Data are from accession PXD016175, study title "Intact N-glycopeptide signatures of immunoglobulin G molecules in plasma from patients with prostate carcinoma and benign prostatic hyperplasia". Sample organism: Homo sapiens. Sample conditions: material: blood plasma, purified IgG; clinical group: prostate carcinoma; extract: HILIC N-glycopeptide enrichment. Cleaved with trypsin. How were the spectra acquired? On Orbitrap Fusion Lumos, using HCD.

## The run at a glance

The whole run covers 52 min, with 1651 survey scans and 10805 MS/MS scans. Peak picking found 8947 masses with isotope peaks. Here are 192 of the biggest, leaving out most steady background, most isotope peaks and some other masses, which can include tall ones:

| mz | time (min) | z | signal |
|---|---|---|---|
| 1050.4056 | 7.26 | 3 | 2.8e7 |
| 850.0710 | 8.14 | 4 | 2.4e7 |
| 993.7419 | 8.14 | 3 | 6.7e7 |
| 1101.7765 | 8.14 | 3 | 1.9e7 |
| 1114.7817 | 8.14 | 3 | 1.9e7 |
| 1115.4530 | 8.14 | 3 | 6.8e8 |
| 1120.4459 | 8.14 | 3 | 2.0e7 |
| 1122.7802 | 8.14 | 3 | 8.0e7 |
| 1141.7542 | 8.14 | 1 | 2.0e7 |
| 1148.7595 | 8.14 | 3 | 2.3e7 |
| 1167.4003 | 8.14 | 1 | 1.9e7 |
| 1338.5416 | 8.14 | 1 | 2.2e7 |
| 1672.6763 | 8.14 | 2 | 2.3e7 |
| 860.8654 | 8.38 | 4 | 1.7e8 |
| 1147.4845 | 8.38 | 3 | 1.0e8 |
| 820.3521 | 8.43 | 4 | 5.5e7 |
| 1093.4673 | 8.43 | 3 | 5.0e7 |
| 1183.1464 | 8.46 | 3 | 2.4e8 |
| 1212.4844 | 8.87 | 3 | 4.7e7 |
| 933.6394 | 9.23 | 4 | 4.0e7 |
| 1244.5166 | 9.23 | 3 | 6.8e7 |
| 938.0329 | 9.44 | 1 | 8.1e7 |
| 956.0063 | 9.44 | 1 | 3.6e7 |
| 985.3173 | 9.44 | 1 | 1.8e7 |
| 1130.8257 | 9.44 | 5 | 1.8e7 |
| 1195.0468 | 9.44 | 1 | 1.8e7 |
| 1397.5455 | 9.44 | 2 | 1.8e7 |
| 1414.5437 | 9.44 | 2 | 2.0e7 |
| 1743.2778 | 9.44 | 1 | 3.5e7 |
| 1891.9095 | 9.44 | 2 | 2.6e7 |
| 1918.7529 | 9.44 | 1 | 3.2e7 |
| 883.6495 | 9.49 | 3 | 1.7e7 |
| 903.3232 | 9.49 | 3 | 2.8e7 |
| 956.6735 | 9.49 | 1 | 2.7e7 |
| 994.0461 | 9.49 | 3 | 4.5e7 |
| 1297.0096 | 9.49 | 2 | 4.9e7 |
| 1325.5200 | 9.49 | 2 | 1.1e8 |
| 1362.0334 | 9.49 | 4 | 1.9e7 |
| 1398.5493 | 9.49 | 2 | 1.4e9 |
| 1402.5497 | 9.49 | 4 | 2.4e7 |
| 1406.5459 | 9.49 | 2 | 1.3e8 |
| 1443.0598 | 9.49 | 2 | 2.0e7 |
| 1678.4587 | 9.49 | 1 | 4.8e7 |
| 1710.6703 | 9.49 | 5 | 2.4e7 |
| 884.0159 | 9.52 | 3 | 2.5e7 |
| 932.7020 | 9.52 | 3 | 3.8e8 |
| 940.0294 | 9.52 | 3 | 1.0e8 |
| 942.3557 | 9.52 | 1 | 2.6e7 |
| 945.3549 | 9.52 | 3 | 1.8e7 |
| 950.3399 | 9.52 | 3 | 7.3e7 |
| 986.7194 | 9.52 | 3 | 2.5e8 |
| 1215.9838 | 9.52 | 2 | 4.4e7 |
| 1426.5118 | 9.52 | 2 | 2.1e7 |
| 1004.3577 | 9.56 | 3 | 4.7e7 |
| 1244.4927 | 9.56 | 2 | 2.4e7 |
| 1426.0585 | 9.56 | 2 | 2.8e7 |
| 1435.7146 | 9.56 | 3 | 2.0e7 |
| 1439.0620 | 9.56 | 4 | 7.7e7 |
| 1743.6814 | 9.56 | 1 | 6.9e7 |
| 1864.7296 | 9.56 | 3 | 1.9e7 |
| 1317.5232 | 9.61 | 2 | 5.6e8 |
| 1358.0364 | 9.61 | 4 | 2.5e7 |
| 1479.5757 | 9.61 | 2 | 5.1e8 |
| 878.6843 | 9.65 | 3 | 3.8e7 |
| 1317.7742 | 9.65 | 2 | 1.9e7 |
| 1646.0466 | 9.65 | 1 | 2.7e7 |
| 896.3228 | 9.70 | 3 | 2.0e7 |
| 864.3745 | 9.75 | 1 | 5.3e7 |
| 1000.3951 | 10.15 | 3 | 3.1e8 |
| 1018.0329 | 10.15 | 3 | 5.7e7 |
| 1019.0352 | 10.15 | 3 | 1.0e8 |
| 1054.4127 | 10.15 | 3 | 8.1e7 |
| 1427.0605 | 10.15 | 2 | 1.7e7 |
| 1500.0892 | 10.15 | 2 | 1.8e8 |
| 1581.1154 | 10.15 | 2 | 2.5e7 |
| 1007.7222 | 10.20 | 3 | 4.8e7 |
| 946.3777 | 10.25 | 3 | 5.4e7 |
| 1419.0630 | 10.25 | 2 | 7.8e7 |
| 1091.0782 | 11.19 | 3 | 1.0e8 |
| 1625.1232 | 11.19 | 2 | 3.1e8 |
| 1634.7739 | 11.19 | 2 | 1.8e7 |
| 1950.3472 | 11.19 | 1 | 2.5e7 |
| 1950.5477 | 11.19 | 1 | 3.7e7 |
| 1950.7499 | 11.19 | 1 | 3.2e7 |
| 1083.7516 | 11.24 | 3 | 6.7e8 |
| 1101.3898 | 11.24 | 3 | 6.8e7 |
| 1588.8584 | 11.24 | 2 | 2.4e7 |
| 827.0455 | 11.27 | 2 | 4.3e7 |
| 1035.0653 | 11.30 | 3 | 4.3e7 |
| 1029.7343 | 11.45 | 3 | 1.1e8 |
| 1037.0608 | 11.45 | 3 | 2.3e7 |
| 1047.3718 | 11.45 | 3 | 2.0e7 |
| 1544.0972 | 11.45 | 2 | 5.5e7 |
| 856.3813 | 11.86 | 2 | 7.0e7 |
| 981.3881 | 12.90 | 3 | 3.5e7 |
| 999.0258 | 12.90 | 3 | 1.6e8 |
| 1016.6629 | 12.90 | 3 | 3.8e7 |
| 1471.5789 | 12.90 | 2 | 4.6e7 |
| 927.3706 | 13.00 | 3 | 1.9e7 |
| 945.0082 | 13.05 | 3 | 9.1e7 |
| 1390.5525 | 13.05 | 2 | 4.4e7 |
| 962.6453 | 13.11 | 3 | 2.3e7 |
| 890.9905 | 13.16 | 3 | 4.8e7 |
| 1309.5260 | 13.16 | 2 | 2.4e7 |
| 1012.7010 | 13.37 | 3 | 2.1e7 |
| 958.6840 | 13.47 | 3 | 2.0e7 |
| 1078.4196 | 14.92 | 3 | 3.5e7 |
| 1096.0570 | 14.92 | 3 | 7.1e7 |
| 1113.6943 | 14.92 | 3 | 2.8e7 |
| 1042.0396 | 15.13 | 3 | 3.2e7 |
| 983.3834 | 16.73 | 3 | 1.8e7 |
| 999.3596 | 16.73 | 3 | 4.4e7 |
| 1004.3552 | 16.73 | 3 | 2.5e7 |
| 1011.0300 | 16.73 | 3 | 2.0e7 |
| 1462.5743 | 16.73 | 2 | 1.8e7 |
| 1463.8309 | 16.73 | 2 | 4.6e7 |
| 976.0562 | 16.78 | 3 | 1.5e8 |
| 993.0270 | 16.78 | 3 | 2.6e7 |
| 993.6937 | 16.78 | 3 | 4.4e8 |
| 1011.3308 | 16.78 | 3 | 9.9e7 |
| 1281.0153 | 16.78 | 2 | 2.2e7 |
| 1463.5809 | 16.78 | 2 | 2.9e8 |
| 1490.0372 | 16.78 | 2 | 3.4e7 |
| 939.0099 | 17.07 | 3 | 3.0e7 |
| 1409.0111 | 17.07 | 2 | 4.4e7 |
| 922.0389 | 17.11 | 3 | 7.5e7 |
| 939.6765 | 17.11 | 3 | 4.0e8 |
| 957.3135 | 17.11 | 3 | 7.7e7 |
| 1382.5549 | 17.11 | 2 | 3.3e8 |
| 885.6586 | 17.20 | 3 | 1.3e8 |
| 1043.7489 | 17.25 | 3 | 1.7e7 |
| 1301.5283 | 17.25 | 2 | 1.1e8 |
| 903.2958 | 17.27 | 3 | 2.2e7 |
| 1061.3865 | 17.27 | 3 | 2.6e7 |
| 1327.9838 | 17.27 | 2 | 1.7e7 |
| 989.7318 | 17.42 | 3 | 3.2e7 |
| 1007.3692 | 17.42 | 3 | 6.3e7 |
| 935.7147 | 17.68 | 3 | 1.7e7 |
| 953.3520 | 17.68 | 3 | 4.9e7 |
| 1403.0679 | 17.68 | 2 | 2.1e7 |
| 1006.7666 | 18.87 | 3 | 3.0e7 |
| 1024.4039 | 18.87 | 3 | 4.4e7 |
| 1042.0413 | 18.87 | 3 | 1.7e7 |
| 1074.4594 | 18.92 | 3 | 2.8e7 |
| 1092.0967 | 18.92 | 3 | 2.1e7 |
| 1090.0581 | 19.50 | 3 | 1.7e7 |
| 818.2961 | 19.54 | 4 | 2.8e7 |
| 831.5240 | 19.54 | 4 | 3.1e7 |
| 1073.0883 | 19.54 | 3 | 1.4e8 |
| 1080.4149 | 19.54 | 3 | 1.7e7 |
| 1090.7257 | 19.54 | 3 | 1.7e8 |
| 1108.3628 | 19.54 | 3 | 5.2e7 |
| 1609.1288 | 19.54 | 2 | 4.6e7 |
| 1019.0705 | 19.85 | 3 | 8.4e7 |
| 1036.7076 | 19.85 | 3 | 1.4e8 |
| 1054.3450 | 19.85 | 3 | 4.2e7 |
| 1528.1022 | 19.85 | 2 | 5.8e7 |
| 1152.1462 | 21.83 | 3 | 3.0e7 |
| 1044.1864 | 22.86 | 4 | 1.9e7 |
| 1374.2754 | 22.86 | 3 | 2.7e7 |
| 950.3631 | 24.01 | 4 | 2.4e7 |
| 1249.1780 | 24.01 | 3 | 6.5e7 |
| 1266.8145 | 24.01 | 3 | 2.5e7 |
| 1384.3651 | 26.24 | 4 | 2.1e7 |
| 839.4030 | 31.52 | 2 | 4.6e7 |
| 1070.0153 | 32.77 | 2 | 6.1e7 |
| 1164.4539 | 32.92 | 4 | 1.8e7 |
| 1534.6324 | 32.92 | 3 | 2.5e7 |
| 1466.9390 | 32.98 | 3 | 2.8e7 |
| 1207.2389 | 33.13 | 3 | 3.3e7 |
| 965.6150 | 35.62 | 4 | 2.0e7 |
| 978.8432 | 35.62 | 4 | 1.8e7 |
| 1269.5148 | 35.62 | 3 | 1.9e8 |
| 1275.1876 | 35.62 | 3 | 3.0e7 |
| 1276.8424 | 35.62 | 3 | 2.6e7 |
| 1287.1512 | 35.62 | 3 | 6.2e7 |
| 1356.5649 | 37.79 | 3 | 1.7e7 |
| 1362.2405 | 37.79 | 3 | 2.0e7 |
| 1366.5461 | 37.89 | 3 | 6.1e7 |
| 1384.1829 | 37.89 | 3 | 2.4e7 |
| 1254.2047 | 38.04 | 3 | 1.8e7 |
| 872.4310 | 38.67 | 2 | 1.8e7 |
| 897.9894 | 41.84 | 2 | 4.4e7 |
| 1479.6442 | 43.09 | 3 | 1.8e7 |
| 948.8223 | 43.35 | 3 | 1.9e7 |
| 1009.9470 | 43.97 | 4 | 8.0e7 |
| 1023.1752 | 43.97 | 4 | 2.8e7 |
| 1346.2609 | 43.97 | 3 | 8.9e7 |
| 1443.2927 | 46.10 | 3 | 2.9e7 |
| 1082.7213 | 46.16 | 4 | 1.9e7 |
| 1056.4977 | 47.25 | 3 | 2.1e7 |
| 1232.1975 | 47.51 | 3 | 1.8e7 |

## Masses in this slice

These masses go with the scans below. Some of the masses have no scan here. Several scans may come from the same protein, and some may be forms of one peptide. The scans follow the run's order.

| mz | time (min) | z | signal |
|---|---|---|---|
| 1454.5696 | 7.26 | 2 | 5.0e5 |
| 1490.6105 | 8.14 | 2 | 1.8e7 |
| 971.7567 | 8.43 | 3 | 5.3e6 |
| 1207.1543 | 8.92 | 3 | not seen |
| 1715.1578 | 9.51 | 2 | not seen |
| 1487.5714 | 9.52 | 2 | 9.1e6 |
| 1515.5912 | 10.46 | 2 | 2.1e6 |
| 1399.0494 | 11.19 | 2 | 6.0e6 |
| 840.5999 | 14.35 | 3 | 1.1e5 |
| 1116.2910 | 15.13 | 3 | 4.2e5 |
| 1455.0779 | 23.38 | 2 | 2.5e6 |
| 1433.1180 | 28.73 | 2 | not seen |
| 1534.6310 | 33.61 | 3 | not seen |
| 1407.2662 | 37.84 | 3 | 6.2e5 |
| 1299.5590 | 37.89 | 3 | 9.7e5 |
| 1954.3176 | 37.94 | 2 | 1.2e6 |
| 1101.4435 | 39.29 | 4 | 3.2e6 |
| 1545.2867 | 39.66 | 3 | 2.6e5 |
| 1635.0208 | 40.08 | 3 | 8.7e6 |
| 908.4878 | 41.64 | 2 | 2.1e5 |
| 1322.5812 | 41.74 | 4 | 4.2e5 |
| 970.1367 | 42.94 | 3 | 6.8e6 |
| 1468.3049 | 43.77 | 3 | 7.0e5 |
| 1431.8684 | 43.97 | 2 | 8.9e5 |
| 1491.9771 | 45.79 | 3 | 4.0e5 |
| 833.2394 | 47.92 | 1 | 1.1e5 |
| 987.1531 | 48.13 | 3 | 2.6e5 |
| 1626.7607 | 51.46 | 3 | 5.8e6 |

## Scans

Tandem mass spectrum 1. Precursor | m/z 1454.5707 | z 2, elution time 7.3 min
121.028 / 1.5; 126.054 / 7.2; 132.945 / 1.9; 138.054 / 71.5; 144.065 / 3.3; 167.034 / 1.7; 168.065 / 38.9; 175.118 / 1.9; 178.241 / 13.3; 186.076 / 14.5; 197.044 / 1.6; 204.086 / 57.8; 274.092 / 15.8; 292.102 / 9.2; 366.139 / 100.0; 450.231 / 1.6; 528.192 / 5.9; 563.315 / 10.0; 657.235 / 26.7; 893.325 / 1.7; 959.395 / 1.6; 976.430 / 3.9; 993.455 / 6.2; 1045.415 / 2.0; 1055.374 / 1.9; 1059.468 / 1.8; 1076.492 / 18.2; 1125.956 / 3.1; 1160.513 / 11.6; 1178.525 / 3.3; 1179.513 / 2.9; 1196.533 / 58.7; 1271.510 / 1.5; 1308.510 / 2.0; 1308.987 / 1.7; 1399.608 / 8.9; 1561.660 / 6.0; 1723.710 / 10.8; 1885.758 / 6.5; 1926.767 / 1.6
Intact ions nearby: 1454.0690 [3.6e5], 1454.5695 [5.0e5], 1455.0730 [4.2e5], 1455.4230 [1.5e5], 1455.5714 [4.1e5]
Marked peaks:
- 175.118: y1 +R
- 450.231: y4 +SST
- 563.315: y5 +I
- 138.054: ox HexNAc fragment
- 144.065: ox HexNAc fragment
- 168.065: ox HexNAc-2H2O
- 186.076: ox HexNAc-H2O
- 204.086: ox HexNAc
- 274.092: ox NeuAc-H2O
- 292.102: ox NeuAc
- 366.139: ox HexHexNAc
- 528.192: ox Hex2HexNAc
- 657.235: ox HexHexNAcNeuAc
- 993.455: Y0
- 1196.533: Y1
- 1399.608: Y2
- 1561.660: Y3
- 1723.710: Y4
- 1885.758: Y5
First choice: N[+1913.6770]NSDISSTR via the M+1 peak, fairly confident

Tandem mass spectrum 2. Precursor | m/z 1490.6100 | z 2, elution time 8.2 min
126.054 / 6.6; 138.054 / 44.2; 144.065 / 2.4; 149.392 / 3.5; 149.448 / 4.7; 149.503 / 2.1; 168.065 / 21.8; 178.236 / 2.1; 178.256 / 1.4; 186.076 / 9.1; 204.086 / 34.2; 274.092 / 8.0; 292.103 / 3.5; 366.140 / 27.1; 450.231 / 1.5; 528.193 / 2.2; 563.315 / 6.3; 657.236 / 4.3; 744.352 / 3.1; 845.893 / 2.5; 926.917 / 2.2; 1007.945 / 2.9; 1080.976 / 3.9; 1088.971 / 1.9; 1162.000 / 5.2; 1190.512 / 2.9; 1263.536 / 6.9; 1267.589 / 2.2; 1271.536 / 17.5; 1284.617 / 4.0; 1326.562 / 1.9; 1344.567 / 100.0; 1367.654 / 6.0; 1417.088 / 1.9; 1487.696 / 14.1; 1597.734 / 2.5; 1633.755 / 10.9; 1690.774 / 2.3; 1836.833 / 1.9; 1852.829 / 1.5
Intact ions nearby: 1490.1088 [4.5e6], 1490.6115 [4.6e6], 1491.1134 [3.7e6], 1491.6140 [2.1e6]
Marked peaks:
- 450.231: y4
- 563.315: y5 +I
- 138.054: ox HexNAc fragment
- 144.065: ox HexNAc fragment
- 168.065: ox HexNAc-2H2O
- 186.076: ox HexNAc-H2O
- 204.086: ox HexNAc
- 274.092: ox NeuAc-H2O
- 292.103: ox NeuAc
- 366.140: ox HexHexNAc
- 528.193: ox Hex2HexNAc
- 657.236: ox HexHexNAcNeuAc
- 744.352: Y1(2+)
- 845.893: Y2(2+)
- 926.917: Y3(2+)
- 1007.945: Y4(2+)
- 1088.971: Y5(2+)
- 1284.617: Y0
- 1487.696: Y1
- 1633.755: Y1+Fuc
- 1690.774: Y2
- 1836.833: Y2+Fuc
- 1852.829: Y3
First choice: YKN[+1694.6027]NSDISSTR via the M+1 peak, fairly confident

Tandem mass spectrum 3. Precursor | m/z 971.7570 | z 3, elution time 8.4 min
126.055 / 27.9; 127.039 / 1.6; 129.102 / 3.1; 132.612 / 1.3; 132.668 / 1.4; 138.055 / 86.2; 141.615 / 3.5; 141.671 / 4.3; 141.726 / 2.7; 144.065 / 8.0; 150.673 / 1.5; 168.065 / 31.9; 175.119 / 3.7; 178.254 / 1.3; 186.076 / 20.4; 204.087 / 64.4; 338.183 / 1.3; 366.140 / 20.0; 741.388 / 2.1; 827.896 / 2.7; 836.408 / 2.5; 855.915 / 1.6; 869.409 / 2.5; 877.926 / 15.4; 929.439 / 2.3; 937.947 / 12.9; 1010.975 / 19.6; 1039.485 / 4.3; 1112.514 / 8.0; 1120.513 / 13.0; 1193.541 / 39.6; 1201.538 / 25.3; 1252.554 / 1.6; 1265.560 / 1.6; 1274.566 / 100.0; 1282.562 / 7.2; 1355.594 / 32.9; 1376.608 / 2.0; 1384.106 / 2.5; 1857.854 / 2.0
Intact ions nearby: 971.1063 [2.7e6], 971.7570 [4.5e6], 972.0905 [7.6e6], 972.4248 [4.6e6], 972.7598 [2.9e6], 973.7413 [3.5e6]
Marked peaks:
- 175.119: y1 +R
- 338.183: y2 +Y
- 741.388: b6
- 138.055: ox HexNAc fragment
- 144.065: ox HexNAc fragment
- 168.065: ox HexNAc-2H2O
- 186.076: ox HexNAc-H2O
- 204.087: ox HexNAc
- 366.140: ox HexHexNAc
- 836.408: Y0(2+)
- 937.947: Y1(2+)
- 1010.975: Y1+Fuc(2+)
- 1039.485: Y2(2+)
- 1112.514: Y2+Fuc(2+)
- 1120.513: Y3(2+)
- 1201.538: Y4(2+)
- 1282.562: Y5(2+)
First choice: TKPREEQYN[+1241.4545]STYR, fairly confident

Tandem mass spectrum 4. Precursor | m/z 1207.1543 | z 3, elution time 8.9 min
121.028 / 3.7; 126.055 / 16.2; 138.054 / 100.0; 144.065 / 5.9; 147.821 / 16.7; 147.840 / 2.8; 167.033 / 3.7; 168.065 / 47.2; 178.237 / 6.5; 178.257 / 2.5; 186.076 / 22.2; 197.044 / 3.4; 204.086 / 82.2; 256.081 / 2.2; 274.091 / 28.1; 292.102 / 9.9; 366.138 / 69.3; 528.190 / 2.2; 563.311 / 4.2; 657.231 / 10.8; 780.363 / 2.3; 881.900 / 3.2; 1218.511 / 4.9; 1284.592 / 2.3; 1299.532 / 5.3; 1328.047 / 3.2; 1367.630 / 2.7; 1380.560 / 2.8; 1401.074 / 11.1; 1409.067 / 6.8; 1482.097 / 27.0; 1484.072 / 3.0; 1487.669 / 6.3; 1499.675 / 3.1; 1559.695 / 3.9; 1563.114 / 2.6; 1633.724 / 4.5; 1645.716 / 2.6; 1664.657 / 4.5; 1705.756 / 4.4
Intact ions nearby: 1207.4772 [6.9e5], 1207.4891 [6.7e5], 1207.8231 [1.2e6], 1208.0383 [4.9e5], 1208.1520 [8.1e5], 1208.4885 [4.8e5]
Marked peaks: nothing assigned
First choice: unassigned

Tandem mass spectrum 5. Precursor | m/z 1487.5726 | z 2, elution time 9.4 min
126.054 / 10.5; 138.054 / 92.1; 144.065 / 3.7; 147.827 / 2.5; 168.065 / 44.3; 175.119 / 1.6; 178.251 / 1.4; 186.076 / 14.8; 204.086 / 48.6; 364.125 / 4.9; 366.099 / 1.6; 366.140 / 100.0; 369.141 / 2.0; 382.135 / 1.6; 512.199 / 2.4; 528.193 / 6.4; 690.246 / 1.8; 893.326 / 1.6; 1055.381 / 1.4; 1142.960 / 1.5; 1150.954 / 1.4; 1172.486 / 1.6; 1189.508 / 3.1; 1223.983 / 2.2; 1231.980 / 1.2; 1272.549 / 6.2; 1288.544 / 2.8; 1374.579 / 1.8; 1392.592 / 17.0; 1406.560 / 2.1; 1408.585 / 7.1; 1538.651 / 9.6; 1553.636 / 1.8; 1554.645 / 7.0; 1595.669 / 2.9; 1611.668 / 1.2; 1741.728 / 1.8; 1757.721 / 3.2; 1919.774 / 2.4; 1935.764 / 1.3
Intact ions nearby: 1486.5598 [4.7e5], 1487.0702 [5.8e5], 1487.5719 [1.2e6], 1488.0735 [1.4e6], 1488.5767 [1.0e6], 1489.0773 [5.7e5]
Marked peaks: nothing assigned
First choice: not identified

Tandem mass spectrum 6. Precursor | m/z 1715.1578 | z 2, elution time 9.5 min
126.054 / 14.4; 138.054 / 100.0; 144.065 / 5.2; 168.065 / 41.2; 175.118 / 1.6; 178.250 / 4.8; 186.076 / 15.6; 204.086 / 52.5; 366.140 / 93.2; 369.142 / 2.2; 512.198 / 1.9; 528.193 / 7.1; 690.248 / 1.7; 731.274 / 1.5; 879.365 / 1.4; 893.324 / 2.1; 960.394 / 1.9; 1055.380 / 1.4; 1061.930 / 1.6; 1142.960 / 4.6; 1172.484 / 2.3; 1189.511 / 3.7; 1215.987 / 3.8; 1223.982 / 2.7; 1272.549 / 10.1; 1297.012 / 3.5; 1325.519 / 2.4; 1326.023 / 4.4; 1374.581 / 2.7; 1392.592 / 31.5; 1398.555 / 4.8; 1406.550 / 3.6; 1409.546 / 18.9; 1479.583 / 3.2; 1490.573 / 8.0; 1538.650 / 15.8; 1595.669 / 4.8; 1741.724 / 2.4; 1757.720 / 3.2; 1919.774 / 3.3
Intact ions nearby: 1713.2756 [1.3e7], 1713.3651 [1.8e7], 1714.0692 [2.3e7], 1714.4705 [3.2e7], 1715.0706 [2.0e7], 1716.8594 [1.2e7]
Marked peaks: nothing assigned
First choice: no peptide assigned

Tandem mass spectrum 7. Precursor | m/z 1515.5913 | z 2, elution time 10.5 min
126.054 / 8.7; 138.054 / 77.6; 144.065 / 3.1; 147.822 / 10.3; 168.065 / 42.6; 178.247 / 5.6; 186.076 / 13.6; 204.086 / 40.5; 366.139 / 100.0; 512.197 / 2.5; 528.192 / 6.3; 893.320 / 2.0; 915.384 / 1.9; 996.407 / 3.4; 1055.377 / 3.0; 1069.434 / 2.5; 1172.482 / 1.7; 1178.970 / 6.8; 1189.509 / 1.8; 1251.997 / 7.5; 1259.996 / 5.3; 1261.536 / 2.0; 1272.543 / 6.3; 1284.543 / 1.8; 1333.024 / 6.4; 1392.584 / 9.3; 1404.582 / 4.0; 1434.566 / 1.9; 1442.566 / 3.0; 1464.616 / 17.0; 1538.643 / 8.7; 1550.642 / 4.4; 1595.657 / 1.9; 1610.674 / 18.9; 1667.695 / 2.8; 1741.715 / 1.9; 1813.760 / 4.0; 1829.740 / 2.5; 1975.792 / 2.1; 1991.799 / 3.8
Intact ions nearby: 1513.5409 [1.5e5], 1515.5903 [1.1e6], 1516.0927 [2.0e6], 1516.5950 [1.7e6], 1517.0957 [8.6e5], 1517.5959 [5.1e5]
Marked peaks: nothing assigned
First choice: unknown

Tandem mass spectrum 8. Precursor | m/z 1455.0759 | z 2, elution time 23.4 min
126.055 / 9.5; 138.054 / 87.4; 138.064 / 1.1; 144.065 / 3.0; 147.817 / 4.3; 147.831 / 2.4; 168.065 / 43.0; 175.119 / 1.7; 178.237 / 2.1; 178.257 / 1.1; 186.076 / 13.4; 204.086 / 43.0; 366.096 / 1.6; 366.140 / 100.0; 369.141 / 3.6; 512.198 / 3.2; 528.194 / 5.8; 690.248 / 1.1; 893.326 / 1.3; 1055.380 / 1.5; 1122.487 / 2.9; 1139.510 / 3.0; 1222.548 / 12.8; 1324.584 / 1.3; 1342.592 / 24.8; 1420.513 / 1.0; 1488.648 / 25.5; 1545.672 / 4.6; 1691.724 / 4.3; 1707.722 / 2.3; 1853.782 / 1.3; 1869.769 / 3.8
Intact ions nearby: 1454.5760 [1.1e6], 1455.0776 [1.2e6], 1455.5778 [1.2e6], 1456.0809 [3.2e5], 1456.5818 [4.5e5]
Marked peaks: nothing assigned
First choice: no peptide assigned

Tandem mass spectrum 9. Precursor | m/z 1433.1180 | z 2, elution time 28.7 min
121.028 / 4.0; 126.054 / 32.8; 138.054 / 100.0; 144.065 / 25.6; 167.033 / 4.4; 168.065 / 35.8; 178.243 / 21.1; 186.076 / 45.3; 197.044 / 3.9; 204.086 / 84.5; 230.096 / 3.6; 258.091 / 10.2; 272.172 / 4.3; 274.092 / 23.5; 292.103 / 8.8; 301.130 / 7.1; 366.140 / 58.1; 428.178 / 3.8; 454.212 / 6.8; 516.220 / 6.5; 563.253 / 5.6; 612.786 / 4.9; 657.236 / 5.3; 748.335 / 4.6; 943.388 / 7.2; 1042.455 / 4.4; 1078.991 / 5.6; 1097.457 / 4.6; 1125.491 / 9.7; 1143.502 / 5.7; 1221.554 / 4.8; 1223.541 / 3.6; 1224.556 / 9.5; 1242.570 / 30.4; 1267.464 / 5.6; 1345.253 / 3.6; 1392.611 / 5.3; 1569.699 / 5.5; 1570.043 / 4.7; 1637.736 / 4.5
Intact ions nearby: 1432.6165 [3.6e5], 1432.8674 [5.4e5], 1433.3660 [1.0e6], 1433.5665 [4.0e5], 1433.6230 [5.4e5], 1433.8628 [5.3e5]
Marked peaks:
- 748.335: y6
- 1267.464: y10
- 1042.455: b10
First choice: ESHPNATFSAVGEASIC[+57.0215]EDDWNSGER, tentative

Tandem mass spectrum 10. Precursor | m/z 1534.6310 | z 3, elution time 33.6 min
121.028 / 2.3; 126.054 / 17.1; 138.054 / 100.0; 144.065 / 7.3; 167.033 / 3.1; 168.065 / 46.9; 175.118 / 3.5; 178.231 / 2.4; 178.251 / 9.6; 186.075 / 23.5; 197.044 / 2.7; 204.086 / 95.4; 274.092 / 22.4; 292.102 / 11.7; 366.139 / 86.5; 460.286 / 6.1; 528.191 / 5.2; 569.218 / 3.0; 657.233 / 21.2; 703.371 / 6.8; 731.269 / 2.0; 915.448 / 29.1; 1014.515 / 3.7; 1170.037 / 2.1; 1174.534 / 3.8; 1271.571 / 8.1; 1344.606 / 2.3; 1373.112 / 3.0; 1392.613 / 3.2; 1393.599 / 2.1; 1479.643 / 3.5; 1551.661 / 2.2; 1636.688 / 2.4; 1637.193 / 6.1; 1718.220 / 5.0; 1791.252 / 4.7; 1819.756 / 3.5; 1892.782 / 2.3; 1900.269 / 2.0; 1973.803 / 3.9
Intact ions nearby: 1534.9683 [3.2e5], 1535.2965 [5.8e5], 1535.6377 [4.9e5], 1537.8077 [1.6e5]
Marked peaks:
- 175.118: y1 +R
- 460.286: y4 +TAI
- 703.371: y6 +QD
- 915.448: y8 +PD
- 1014.515: y9 +V
- 1174.534: y10 +C[+57.0215]
- 1392.613: y12 +SM
- 1479.643: y13 +S
- 1636.688: b15
- 138.054: ox HexNAc fragment
- 144.065: ox HexNAc fragment
- 168.065: ox HexNAc-2H2O
- 186.075: ox HexNAc-H2O
- 204.086: ox HexNAc
- 274.092: ox NeuAc-H2O
- 292.102: ox NeuAc
- 366.139: ox HexHexNAc
- 528.191: ox Hex2HexNAc
- 657.233: ox HexHexNAcNeuAc
- 1170.037: Y0(2+)
- 1271.571: Y1(2+)
- 1344.606: Y1+Fuc(2+)
- 1373.112: Y2(2+)
First choice: GLTFQQN[+2262.8143]ASSMC[+57.0215]VPDQDTAIR, fairly confident

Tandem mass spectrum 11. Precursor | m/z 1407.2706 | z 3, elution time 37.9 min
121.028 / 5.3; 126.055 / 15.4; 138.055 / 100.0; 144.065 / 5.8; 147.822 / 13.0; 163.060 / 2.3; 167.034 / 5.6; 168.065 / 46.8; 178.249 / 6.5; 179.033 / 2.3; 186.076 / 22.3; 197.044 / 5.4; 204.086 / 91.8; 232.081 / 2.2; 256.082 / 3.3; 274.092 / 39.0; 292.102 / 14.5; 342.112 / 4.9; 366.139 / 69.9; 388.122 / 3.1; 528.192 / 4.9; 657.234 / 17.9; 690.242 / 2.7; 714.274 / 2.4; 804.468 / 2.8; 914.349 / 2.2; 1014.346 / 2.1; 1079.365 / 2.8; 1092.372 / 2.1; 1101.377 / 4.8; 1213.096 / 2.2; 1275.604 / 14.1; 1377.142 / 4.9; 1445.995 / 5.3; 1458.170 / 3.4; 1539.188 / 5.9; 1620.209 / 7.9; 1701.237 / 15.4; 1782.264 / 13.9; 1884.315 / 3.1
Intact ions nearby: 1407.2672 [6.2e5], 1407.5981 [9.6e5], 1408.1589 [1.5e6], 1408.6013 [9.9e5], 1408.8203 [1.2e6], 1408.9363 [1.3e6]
Marked peaks: nothing assigned
First choice: unknown

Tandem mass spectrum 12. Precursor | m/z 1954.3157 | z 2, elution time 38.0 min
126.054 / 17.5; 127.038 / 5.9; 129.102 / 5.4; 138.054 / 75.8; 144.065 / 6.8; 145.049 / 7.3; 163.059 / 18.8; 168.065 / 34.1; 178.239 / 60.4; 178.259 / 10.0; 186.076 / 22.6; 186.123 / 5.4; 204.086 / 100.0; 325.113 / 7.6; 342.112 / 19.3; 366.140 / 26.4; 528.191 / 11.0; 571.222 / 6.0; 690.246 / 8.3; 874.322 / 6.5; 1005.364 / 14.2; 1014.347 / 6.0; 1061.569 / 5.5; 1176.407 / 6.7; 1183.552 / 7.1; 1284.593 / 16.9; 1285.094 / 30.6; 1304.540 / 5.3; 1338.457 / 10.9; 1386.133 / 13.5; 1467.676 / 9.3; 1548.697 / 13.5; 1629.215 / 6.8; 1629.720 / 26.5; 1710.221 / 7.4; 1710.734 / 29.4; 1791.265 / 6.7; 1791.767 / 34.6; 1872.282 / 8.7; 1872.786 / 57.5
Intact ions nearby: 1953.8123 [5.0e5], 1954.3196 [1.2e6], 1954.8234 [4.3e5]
Marked peaks:
- 342.112: y2 +C[+57.0215]Y
- 571.222: y5 +AGT
- 874.322: y8 +SDT
- 1005.364: y9 +M
- 1304.540: y12 +SLV
- 1061.569: b10
- 138.054: ox HexNAc fragment
- 144.065: ox HexNAc fragment
- 168.065: ox HexNAc-2H2O
- 186.076: ox HexNAc-H2O
- 204.086: ox HexNAc
- 366.140: ox HexHexNAc
- 528.191: ox Hex2HexNAc
- 1284.593: Y1(2+)
- 1386.133: Y2(2+)
- 1629.215: Y5(2+)
- 186.123: GK internal
- 1285.094: Y1(2+) isotope
- 1629.720: Y5(2+) isotope
First choice: STGKPTLYN[+1540.5285]VSLVMSDTAGTC[+57.0215]Y via the M+2 peak, fairly confident

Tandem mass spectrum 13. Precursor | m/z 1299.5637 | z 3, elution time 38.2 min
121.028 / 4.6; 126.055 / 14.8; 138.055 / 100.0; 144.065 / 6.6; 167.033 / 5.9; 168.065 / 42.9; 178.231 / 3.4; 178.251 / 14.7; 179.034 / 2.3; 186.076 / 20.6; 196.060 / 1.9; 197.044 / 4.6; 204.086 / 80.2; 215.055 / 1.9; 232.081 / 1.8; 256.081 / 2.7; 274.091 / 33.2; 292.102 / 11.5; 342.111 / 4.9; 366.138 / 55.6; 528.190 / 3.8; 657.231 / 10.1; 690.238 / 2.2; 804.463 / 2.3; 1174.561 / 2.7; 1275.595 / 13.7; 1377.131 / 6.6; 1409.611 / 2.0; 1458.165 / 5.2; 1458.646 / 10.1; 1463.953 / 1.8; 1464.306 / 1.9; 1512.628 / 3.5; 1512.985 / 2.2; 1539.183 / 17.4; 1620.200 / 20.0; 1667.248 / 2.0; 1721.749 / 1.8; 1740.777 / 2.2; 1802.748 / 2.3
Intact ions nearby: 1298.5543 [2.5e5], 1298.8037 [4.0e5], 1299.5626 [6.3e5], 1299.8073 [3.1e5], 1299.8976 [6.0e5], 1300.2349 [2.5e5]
Marked peaks: nothing assigned
First choice: no confident match

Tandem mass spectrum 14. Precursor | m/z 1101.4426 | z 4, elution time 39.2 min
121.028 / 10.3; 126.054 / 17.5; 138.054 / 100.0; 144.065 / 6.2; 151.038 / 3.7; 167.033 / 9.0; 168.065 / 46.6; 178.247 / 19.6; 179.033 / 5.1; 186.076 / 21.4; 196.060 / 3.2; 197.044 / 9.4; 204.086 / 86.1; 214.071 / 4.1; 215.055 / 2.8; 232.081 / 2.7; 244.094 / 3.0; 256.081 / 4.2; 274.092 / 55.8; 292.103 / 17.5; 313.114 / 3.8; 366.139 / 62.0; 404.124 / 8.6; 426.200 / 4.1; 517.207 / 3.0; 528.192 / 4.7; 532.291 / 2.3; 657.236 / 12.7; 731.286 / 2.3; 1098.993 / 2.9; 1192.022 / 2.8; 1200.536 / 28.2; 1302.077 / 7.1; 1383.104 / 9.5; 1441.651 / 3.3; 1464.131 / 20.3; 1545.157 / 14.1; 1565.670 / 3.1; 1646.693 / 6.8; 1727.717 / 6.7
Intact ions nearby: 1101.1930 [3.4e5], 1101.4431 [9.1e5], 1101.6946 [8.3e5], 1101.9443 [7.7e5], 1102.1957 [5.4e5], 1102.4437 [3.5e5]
Marked peaks:
- 532.291: y4
- 244.094: b2 +DQ
- 404.124: b3 +C[+57.0215]
- 517.207: b4 +I
- 138.054: ox HexNAc fragment
- 144.065: ox HexNAc fragment
- 168.065: ox HexNAc-2H2O
- 186.076: ox HexNAc-H2O
- 204.086: ox HexNAc
- 274.092: ox NeuAc-H2O
- 292.103: ox NeuAc
- 366.139: ox HexHexNAc
- 528.192: ox Hex2HexNAc
- 657.236: ox HexHexNAcNeuAc
- 1098.993: Y0(2+)
- 1200.536: Y1(2+)
- 1302.077: Y2(2+)
- 1383.104: Y3(2+)
- 1464.131: Y4(2+)
- 1545.157: Y5(2+)
First choice: DQC[+57.0215]IVDDITYNVN[+2204.7724]DTFHK via the M+1 peak, fairly confident

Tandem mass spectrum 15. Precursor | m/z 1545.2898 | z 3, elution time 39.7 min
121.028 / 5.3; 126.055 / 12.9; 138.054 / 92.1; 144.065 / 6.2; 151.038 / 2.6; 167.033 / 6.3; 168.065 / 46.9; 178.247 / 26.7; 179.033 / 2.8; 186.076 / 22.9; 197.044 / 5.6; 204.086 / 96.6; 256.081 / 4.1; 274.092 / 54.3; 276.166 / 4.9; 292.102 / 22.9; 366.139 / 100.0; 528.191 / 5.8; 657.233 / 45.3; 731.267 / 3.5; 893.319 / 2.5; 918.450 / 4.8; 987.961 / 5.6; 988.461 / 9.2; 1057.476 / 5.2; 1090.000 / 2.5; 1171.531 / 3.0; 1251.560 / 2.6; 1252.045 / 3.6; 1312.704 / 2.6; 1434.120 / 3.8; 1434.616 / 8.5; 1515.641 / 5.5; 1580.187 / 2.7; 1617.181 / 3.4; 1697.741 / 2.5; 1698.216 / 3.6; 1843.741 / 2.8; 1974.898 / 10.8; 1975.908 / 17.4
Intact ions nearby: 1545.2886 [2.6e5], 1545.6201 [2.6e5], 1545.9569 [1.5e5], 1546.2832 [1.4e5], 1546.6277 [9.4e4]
Marked peaks: nothing assigned
First choice: none found

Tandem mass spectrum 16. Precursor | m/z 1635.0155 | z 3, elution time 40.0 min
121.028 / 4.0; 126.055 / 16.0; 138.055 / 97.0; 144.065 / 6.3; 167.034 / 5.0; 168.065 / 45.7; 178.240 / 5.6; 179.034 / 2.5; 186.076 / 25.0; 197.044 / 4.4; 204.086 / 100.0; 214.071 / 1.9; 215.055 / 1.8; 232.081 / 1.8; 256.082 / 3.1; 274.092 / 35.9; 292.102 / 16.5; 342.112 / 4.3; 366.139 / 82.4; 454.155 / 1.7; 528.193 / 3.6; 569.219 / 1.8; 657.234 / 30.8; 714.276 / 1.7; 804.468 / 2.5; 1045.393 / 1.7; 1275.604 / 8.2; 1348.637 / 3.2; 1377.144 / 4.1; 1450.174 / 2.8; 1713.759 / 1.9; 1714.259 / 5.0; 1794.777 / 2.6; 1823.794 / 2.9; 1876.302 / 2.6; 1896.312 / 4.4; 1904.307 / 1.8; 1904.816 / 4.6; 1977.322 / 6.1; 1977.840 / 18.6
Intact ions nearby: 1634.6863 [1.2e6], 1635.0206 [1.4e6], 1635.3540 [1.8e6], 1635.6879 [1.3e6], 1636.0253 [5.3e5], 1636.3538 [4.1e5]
Marked peaks: nothing assigned
First choice: none found

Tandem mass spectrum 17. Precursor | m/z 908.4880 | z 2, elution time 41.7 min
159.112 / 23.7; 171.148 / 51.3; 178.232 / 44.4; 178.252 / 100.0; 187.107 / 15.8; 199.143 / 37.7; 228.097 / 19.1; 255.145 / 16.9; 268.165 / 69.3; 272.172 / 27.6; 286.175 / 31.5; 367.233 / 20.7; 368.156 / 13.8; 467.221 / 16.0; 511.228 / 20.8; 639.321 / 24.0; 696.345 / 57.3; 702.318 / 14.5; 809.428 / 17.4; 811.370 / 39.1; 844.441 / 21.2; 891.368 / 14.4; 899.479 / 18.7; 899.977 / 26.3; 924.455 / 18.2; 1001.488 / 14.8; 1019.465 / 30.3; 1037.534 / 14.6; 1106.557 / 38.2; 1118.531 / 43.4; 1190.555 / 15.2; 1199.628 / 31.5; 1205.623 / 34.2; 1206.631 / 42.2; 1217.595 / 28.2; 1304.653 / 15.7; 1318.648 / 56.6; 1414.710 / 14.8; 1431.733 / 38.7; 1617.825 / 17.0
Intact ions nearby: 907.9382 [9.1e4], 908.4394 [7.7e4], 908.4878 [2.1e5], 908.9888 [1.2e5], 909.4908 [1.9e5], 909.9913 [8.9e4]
Marked peaks:
- 1019.465: y8
- 1118.531: y9 +V
- 1217.595: y10 +V
- 1318.648: y11 +T
- 1431.733: y12 +L
- 1617.825: y14 +SV
- 809.428: y14(2+)
- 199.143: b2 +VV
- 286.175: b3 +S
- 1199.628: b11
- 187.107: y2-17
- 1414.710: y12-17
- 268.165: b3-18
- 367.233: b4-18
- 171.148: a2
- 899.479: precursor-18(2+)
- 899.977: precursor-17(2+)
First choice: VVSVLTVVHQDWLNGK plus a sodium ion in place of a proton (+21.982 Da), site not determined, fairly confident

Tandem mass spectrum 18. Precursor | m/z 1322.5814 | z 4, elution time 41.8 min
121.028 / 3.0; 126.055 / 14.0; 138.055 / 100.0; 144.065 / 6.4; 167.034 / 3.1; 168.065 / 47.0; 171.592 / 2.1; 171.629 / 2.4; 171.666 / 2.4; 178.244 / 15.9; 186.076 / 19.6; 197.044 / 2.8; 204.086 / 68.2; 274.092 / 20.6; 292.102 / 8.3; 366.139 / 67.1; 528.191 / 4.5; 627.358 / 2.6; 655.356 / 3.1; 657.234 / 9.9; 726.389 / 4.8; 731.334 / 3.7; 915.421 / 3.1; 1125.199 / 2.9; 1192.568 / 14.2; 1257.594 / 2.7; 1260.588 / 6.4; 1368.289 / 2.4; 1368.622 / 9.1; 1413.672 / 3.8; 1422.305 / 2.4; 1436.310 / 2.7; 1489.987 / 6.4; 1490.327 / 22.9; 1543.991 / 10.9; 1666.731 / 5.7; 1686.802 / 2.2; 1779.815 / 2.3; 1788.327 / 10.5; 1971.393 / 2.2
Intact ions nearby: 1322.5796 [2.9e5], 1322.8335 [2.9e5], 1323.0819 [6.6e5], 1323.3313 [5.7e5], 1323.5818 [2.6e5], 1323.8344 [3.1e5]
Marked peaks:
- 731.334: y6
- 915.421: y8 +PS
- 1257.594: y10 +WR
- 1413.672: y12 +GV
- 655.356: b6
- 726.389: b7 +A
- 627.358: a6
- 138.055: ox HexNAc fragment
- 144.065: ox HexNAc fragment
- 168.065: ox HexNAc-2H2O
- 186.076: ox HexNAc-H2O
- 204.086: ox HexNAc
- 274.092: ox NeuAc-H2O
- 292.102: ox NeuAc
- 366.139: ox HexHexNAc
- 528.191: ox Hex2HexNAc
- 657.234: ox HexHexNAcNeuAc
- 1192.568: Y1(3+)
- 1368.289: Y4(3+)
- 1422.305: Y5(3+)
- 1686.802: Y0(2+)
- 1788.327: Y1(2+)
- 1368.622: Y4(3+) isotope
First choice: FSLLGHASISC[+57.0215]TVEN[+1913.6770]ETIGVWRPSPPTC[+57.0215]EK via the M+1 peak, fairly confident

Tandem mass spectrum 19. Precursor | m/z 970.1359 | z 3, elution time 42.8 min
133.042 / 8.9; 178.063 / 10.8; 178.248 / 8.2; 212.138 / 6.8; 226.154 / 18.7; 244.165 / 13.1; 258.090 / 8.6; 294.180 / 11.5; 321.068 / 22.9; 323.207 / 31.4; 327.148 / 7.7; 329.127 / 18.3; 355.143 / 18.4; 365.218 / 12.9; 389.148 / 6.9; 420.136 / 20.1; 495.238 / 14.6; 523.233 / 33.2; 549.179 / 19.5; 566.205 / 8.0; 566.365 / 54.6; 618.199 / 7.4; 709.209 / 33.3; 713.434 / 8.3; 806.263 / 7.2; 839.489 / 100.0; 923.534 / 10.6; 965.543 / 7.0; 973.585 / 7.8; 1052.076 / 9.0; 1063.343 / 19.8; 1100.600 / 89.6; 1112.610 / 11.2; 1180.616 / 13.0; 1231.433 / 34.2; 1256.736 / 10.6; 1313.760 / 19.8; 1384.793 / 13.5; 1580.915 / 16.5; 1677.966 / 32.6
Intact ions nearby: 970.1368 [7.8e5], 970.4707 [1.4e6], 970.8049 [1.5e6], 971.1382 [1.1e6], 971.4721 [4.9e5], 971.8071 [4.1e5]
Marked peaks:
- 244.165: y2 +PK
- 566.365: y5 +PPK
- 713.434: y6 +F
- 973.585: y8 +FL
- 1256.736: y11 +PSV
- 1313.760: y12 +G
- 1384.793: y13 +A
- 1580.915: y15 +PV
- 1677.966: y16 +P
- 839.489: y16(2+)
- 923.534: y18(2+) +PA
- 1052.076: y20(2+) +PC[+57.0215]
- 1100.600: y21(2+) +P
- 1180.616: y22(2+) +C[+57.0215]
- 321.068: b2 +C[+57.0215]C[+57.0215]
- 420.136: b3 +V
- 549.179: b4 +E
- 709.209: b5 +C[+57.0215]
- 806.263: b6 +P
- 1063.343: b8 +PC[+57.0215]
- 1231.433: b10 +PA
- 226.154: y2-18
- 133.042: a1
- 258.090: C[+57.0215]P internal
- 294.180: PPV internal
- 323.207: PPK internal
- 329.127: C[+57.0215]PA internal
- 355.143: C[+57.0215]PP internal
- 365.218: APPV internal
- 389.148: C[+57.0215]VE internal
- 523.233: PPC[+57.0215]PA internal
First choice: C[+57.0215]C[+57.0215]VEC[+57.0215]PPC[+57.0215]PAPPVAGPSVFLFPPKPK, confident

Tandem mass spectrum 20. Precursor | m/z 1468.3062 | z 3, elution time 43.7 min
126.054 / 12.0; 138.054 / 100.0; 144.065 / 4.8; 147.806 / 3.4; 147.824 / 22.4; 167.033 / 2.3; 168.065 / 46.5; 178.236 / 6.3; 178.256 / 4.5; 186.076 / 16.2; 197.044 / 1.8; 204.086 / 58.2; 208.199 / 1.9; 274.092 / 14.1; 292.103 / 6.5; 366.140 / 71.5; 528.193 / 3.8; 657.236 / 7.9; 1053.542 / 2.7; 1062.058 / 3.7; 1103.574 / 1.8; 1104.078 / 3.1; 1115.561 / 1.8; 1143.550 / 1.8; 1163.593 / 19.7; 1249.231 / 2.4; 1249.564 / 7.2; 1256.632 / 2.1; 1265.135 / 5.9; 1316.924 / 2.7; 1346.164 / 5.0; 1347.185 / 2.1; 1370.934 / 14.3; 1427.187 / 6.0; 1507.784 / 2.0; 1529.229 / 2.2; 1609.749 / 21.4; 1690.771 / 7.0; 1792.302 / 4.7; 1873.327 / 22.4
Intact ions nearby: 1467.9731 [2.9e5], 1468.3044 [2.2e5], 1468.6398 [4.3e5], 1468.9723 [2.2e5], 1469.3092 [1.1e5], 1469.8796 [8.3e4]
Marked peaks: nothing assigned
First choice: not identified

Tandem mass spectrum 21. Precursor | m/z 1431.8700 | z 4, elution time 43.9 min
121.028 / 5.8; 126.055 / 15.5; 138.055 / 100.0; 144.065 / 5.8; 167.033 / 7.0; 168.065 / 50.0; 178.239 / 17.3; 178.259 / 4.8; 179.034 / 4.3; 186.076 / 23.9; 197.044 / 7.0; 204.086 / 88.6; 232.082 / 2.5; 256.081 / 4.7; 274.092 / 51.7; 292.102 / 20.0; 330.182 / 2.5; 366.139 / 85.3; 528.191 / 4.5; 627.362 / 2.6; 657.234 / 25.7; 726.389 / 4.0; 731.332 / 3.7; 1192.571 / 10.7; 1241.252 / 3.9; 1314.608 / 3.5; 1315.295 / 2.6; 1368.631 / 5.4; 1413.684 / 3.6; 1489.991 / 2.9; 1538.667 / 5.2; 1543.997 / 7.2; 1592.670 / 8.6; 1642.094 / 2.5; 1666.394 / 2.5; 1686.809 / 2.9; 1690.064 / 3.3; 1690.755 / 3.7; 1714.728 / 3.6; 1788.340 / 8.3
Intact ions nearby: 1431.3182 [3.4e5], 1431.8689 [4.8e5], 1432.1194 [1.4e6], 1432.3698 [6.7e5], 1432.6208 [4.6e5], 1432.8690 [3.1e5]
Marked peaks: nothing assigned
First choice: no peptide assigned

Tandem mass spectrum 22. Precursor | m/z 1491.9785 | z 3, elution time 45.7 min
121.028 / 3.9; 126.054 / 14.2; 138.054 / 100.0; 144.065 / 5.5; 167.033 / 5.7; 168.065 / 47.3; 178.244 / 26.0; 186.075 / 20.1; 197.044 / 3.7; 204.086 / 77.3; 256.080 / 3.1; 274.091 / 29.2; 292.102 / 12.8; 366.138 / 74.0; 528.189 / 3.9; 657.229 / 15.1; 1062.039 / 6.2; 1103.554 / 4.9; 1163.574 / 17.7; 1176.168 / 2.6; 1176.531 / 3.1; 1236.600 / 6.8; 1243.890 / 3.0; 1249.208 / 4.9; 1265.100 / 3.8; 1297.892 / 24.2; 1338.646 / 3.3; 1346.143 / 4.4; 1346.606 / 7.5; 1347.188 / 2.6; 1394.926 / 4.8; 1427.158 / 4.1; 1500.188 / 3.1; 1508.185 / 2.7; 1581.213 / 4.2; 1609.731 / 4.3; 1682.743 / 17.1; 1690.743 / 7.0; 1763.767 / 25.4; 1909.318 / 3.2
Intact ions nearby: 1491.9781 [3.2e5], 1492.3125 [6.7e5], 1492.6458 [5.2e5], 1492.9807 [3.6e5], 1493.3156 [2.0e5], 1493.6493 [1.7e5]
Marked peaks: nothing assigned
First choice: not identified

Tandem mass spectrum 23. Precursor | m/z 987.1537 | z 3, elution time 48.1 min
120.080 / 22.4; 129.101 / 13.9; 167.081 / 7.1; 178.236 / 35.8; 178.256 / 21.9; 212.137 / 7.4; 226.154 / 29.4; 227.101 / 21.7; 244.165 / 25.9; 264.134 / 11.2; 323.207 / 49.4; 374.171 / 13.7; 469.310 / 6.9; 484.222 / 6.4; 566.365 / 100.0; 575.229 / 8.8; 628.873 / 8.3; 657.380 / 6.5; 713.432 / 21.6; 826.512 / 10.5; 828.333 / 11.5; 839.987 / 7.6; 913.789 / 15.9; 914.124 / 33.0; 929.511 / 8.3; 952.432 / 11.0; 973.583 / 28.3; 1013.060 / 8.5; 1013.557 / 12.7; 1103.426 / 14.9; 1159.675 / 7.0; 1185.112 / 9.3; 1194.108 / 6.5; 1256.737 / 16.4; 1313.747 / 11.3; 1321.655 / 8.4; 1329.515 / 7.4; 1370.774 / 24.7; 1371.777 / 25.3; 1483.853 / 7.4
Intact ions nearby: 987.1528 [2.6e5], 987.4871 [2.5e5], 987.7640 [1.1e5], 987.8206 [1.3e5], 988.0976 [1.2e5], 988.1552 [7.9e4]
Marked peaks:
- 244.165: y2 +PK
- 469.310: y4 +PK
- 566.365: y5 +P
- 713.432: y6 +F
- 826.512: y7 +L
- 973.583: y8 +F
- 1159.675: y10 +SV
- 1256.737: y11 +P
- 628.873: y11(2+)
- 1313.747: y12 +G
- 657.380: y12(2+)
- 1370.774: y13 +G
- 1483.853: y14 +L
- 1013.060: y19(2+)
- 1185.112: y22(2+) +PSC[+57.0215]
- 1321.655: y24(2+) +P[+15.9949]C[+57.0215]
- 913.789: y25(3+) +P
- 1103.426: b10
- 1329.515: b12 +PE
- 129.101: y1-18
- 226.154: y2-18
- 227.101: PE internal
- 323.207: PPK internal
- 374.171: PEF internal
- 120.080: imm. F
- 914.124: y25(3+) isotope
- 1013.557: y19(2+) isotope
- 1371.777: y13 isotope
First choice: YGPP[+15.9949]C[+57.0215]PSC[+57.0215]PAPEFLGGPSVFLFPPKPK, tentative / YGPPC[+57.0215]P[+15.9949]SC[+57.0215]PAPEFLGGPSVFLFPPKPK, doubtful / YGP[+15.9949]PC[+57.0215]PSC[+57.0215]PAPEFLGGPSVFLFPPKPK, doubtful
These differ only in where the modification sits.

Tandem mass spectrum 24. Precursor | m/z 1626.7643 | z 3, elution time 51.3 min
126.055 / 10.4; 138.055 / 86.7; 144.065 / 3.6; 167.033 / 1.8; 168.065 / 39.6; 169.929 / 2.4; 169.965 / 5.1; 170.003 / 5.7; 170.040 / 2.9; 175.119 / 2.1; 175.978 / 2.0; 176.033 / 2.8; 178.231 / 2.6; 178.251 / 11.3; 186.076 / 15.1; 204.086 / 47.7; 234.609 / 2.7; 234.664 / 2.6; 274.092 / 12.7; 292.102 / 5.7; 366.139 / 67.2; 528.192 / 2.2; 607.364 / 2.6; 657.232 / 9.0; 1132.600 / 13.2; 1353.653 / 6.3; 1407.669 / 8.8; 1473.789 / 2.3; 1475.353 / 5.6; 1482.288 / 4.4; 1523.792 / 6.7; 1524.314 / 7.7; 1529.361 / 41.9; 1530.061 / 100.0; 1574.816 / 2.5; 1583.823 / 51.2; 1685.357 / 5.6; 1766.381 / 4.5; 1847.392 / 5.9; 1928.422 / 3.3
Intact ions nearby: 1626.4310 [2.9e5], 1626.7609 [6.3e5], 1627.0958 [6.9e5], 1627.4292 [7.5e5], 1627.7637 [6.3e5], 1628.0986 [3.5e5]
Marked peaks: nothing assigned
First choice: no confident match

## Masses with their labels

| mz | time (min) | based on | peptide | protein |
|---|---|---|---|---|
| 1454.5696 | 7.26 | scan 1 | N[+1913.6770]NSDISSTR via the M+1 peak | IGHM |
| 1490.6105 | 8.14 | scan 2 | YKN[+1694.6027]NSDISSTR via the M+1 peak | IGHM |
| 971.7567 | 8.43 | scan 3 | TKPREEQYN[+1241.4545]STYR | Immunoglobulin gamma-1 heavy chain (P0DOX5) (or a close relative) |
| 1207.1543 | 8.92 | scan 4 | not assigned | - |
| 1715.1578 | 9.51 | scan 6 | not assigned | - |
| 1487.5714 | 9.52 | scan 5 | not assigned | - |
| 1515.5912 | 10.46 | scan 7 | not assigned | - |
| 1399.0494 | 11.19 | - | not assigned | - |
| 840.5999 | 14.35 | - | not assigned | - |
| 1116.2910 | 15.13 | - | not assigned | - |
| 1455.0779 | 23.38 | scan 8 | not assigned | - |
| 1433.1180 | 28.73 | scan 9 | ESHPNATFSAVGEASIC[+57.0215]EDDWNSGER (uncertain) | IGHM, if the peptide is right |
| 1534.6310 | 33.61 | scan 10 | GLTFQQN[+2262.8143]ASSMC[+57.0215]VPDQDTAIR | IGHM (or a close relative) |
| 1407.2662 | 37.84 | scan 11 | not assigned | - |
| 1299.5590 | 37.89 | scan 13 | not assigned | - |
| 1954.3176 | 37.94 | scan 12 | STGKPTLYN[+1540.5285]VSLVMSDTAGTC[+57.0215]Y via the M+2 peak | Immunoglobulin mu heavy chain (P0DOX6) |
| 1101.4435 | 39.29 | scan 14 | DQC[+57.0215]IVDDITYNVN[+2204.7724]DTFHK via the M+1 peak | FN1 |
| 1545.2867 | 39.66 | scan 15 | not assigned | - |
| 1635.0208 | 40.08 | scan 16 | not assigned | - |
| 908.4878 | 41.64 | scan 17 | VVSVLTVVHQDWLNGK and a sodium ion in place of a proton (+21.982 Da), position not fixed by the fragments | IGHG2 |
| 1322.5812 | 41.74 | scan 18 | FSLLGHASISC[+57.0215]TVEN[+1913.6770]ETIGVWRPSPPTC[+57.0215]EK via the M+1 peak | C4BPA |
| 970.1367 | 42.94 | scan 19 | C[+57.0215]C[+57.0215]VEC[+57.0215]PPC[+57.0215]PAPPVAGPSVFLFPPKPK | IGHG2 |
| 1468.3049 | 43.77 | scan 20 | not assigned | - |
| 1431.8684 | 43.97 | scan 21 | not assigned | - |
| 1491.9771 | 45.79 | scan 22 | not assigned | - |
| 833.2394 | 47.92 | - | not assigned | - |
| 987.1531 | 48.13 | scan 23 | YGPP[+15.9949]C[+57.0215]PSC[+57.0215]PAPEFLGGPSVFLFPPKPK (only a guess) | IGHG4, if the peptide is right |
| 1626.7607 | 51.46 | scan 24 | not assigned | - |

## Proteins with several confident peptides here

- Scans 1, 2 and 10: 3 peptides of Immunoglobulin heavy constant mu (IGHM, P01871). These scans cover residues 44-54 and 203-223 of its 474 residues. 1 of the peptides could also come from a close relative. Scan 9 may belong here too.
- Scans 17 and 19: 2 peptides of Immunoglobulin heavy constant gamma 2 (IGHG2, P01859). These scans cover residues 102-127 and 181-196 of its 395 residues.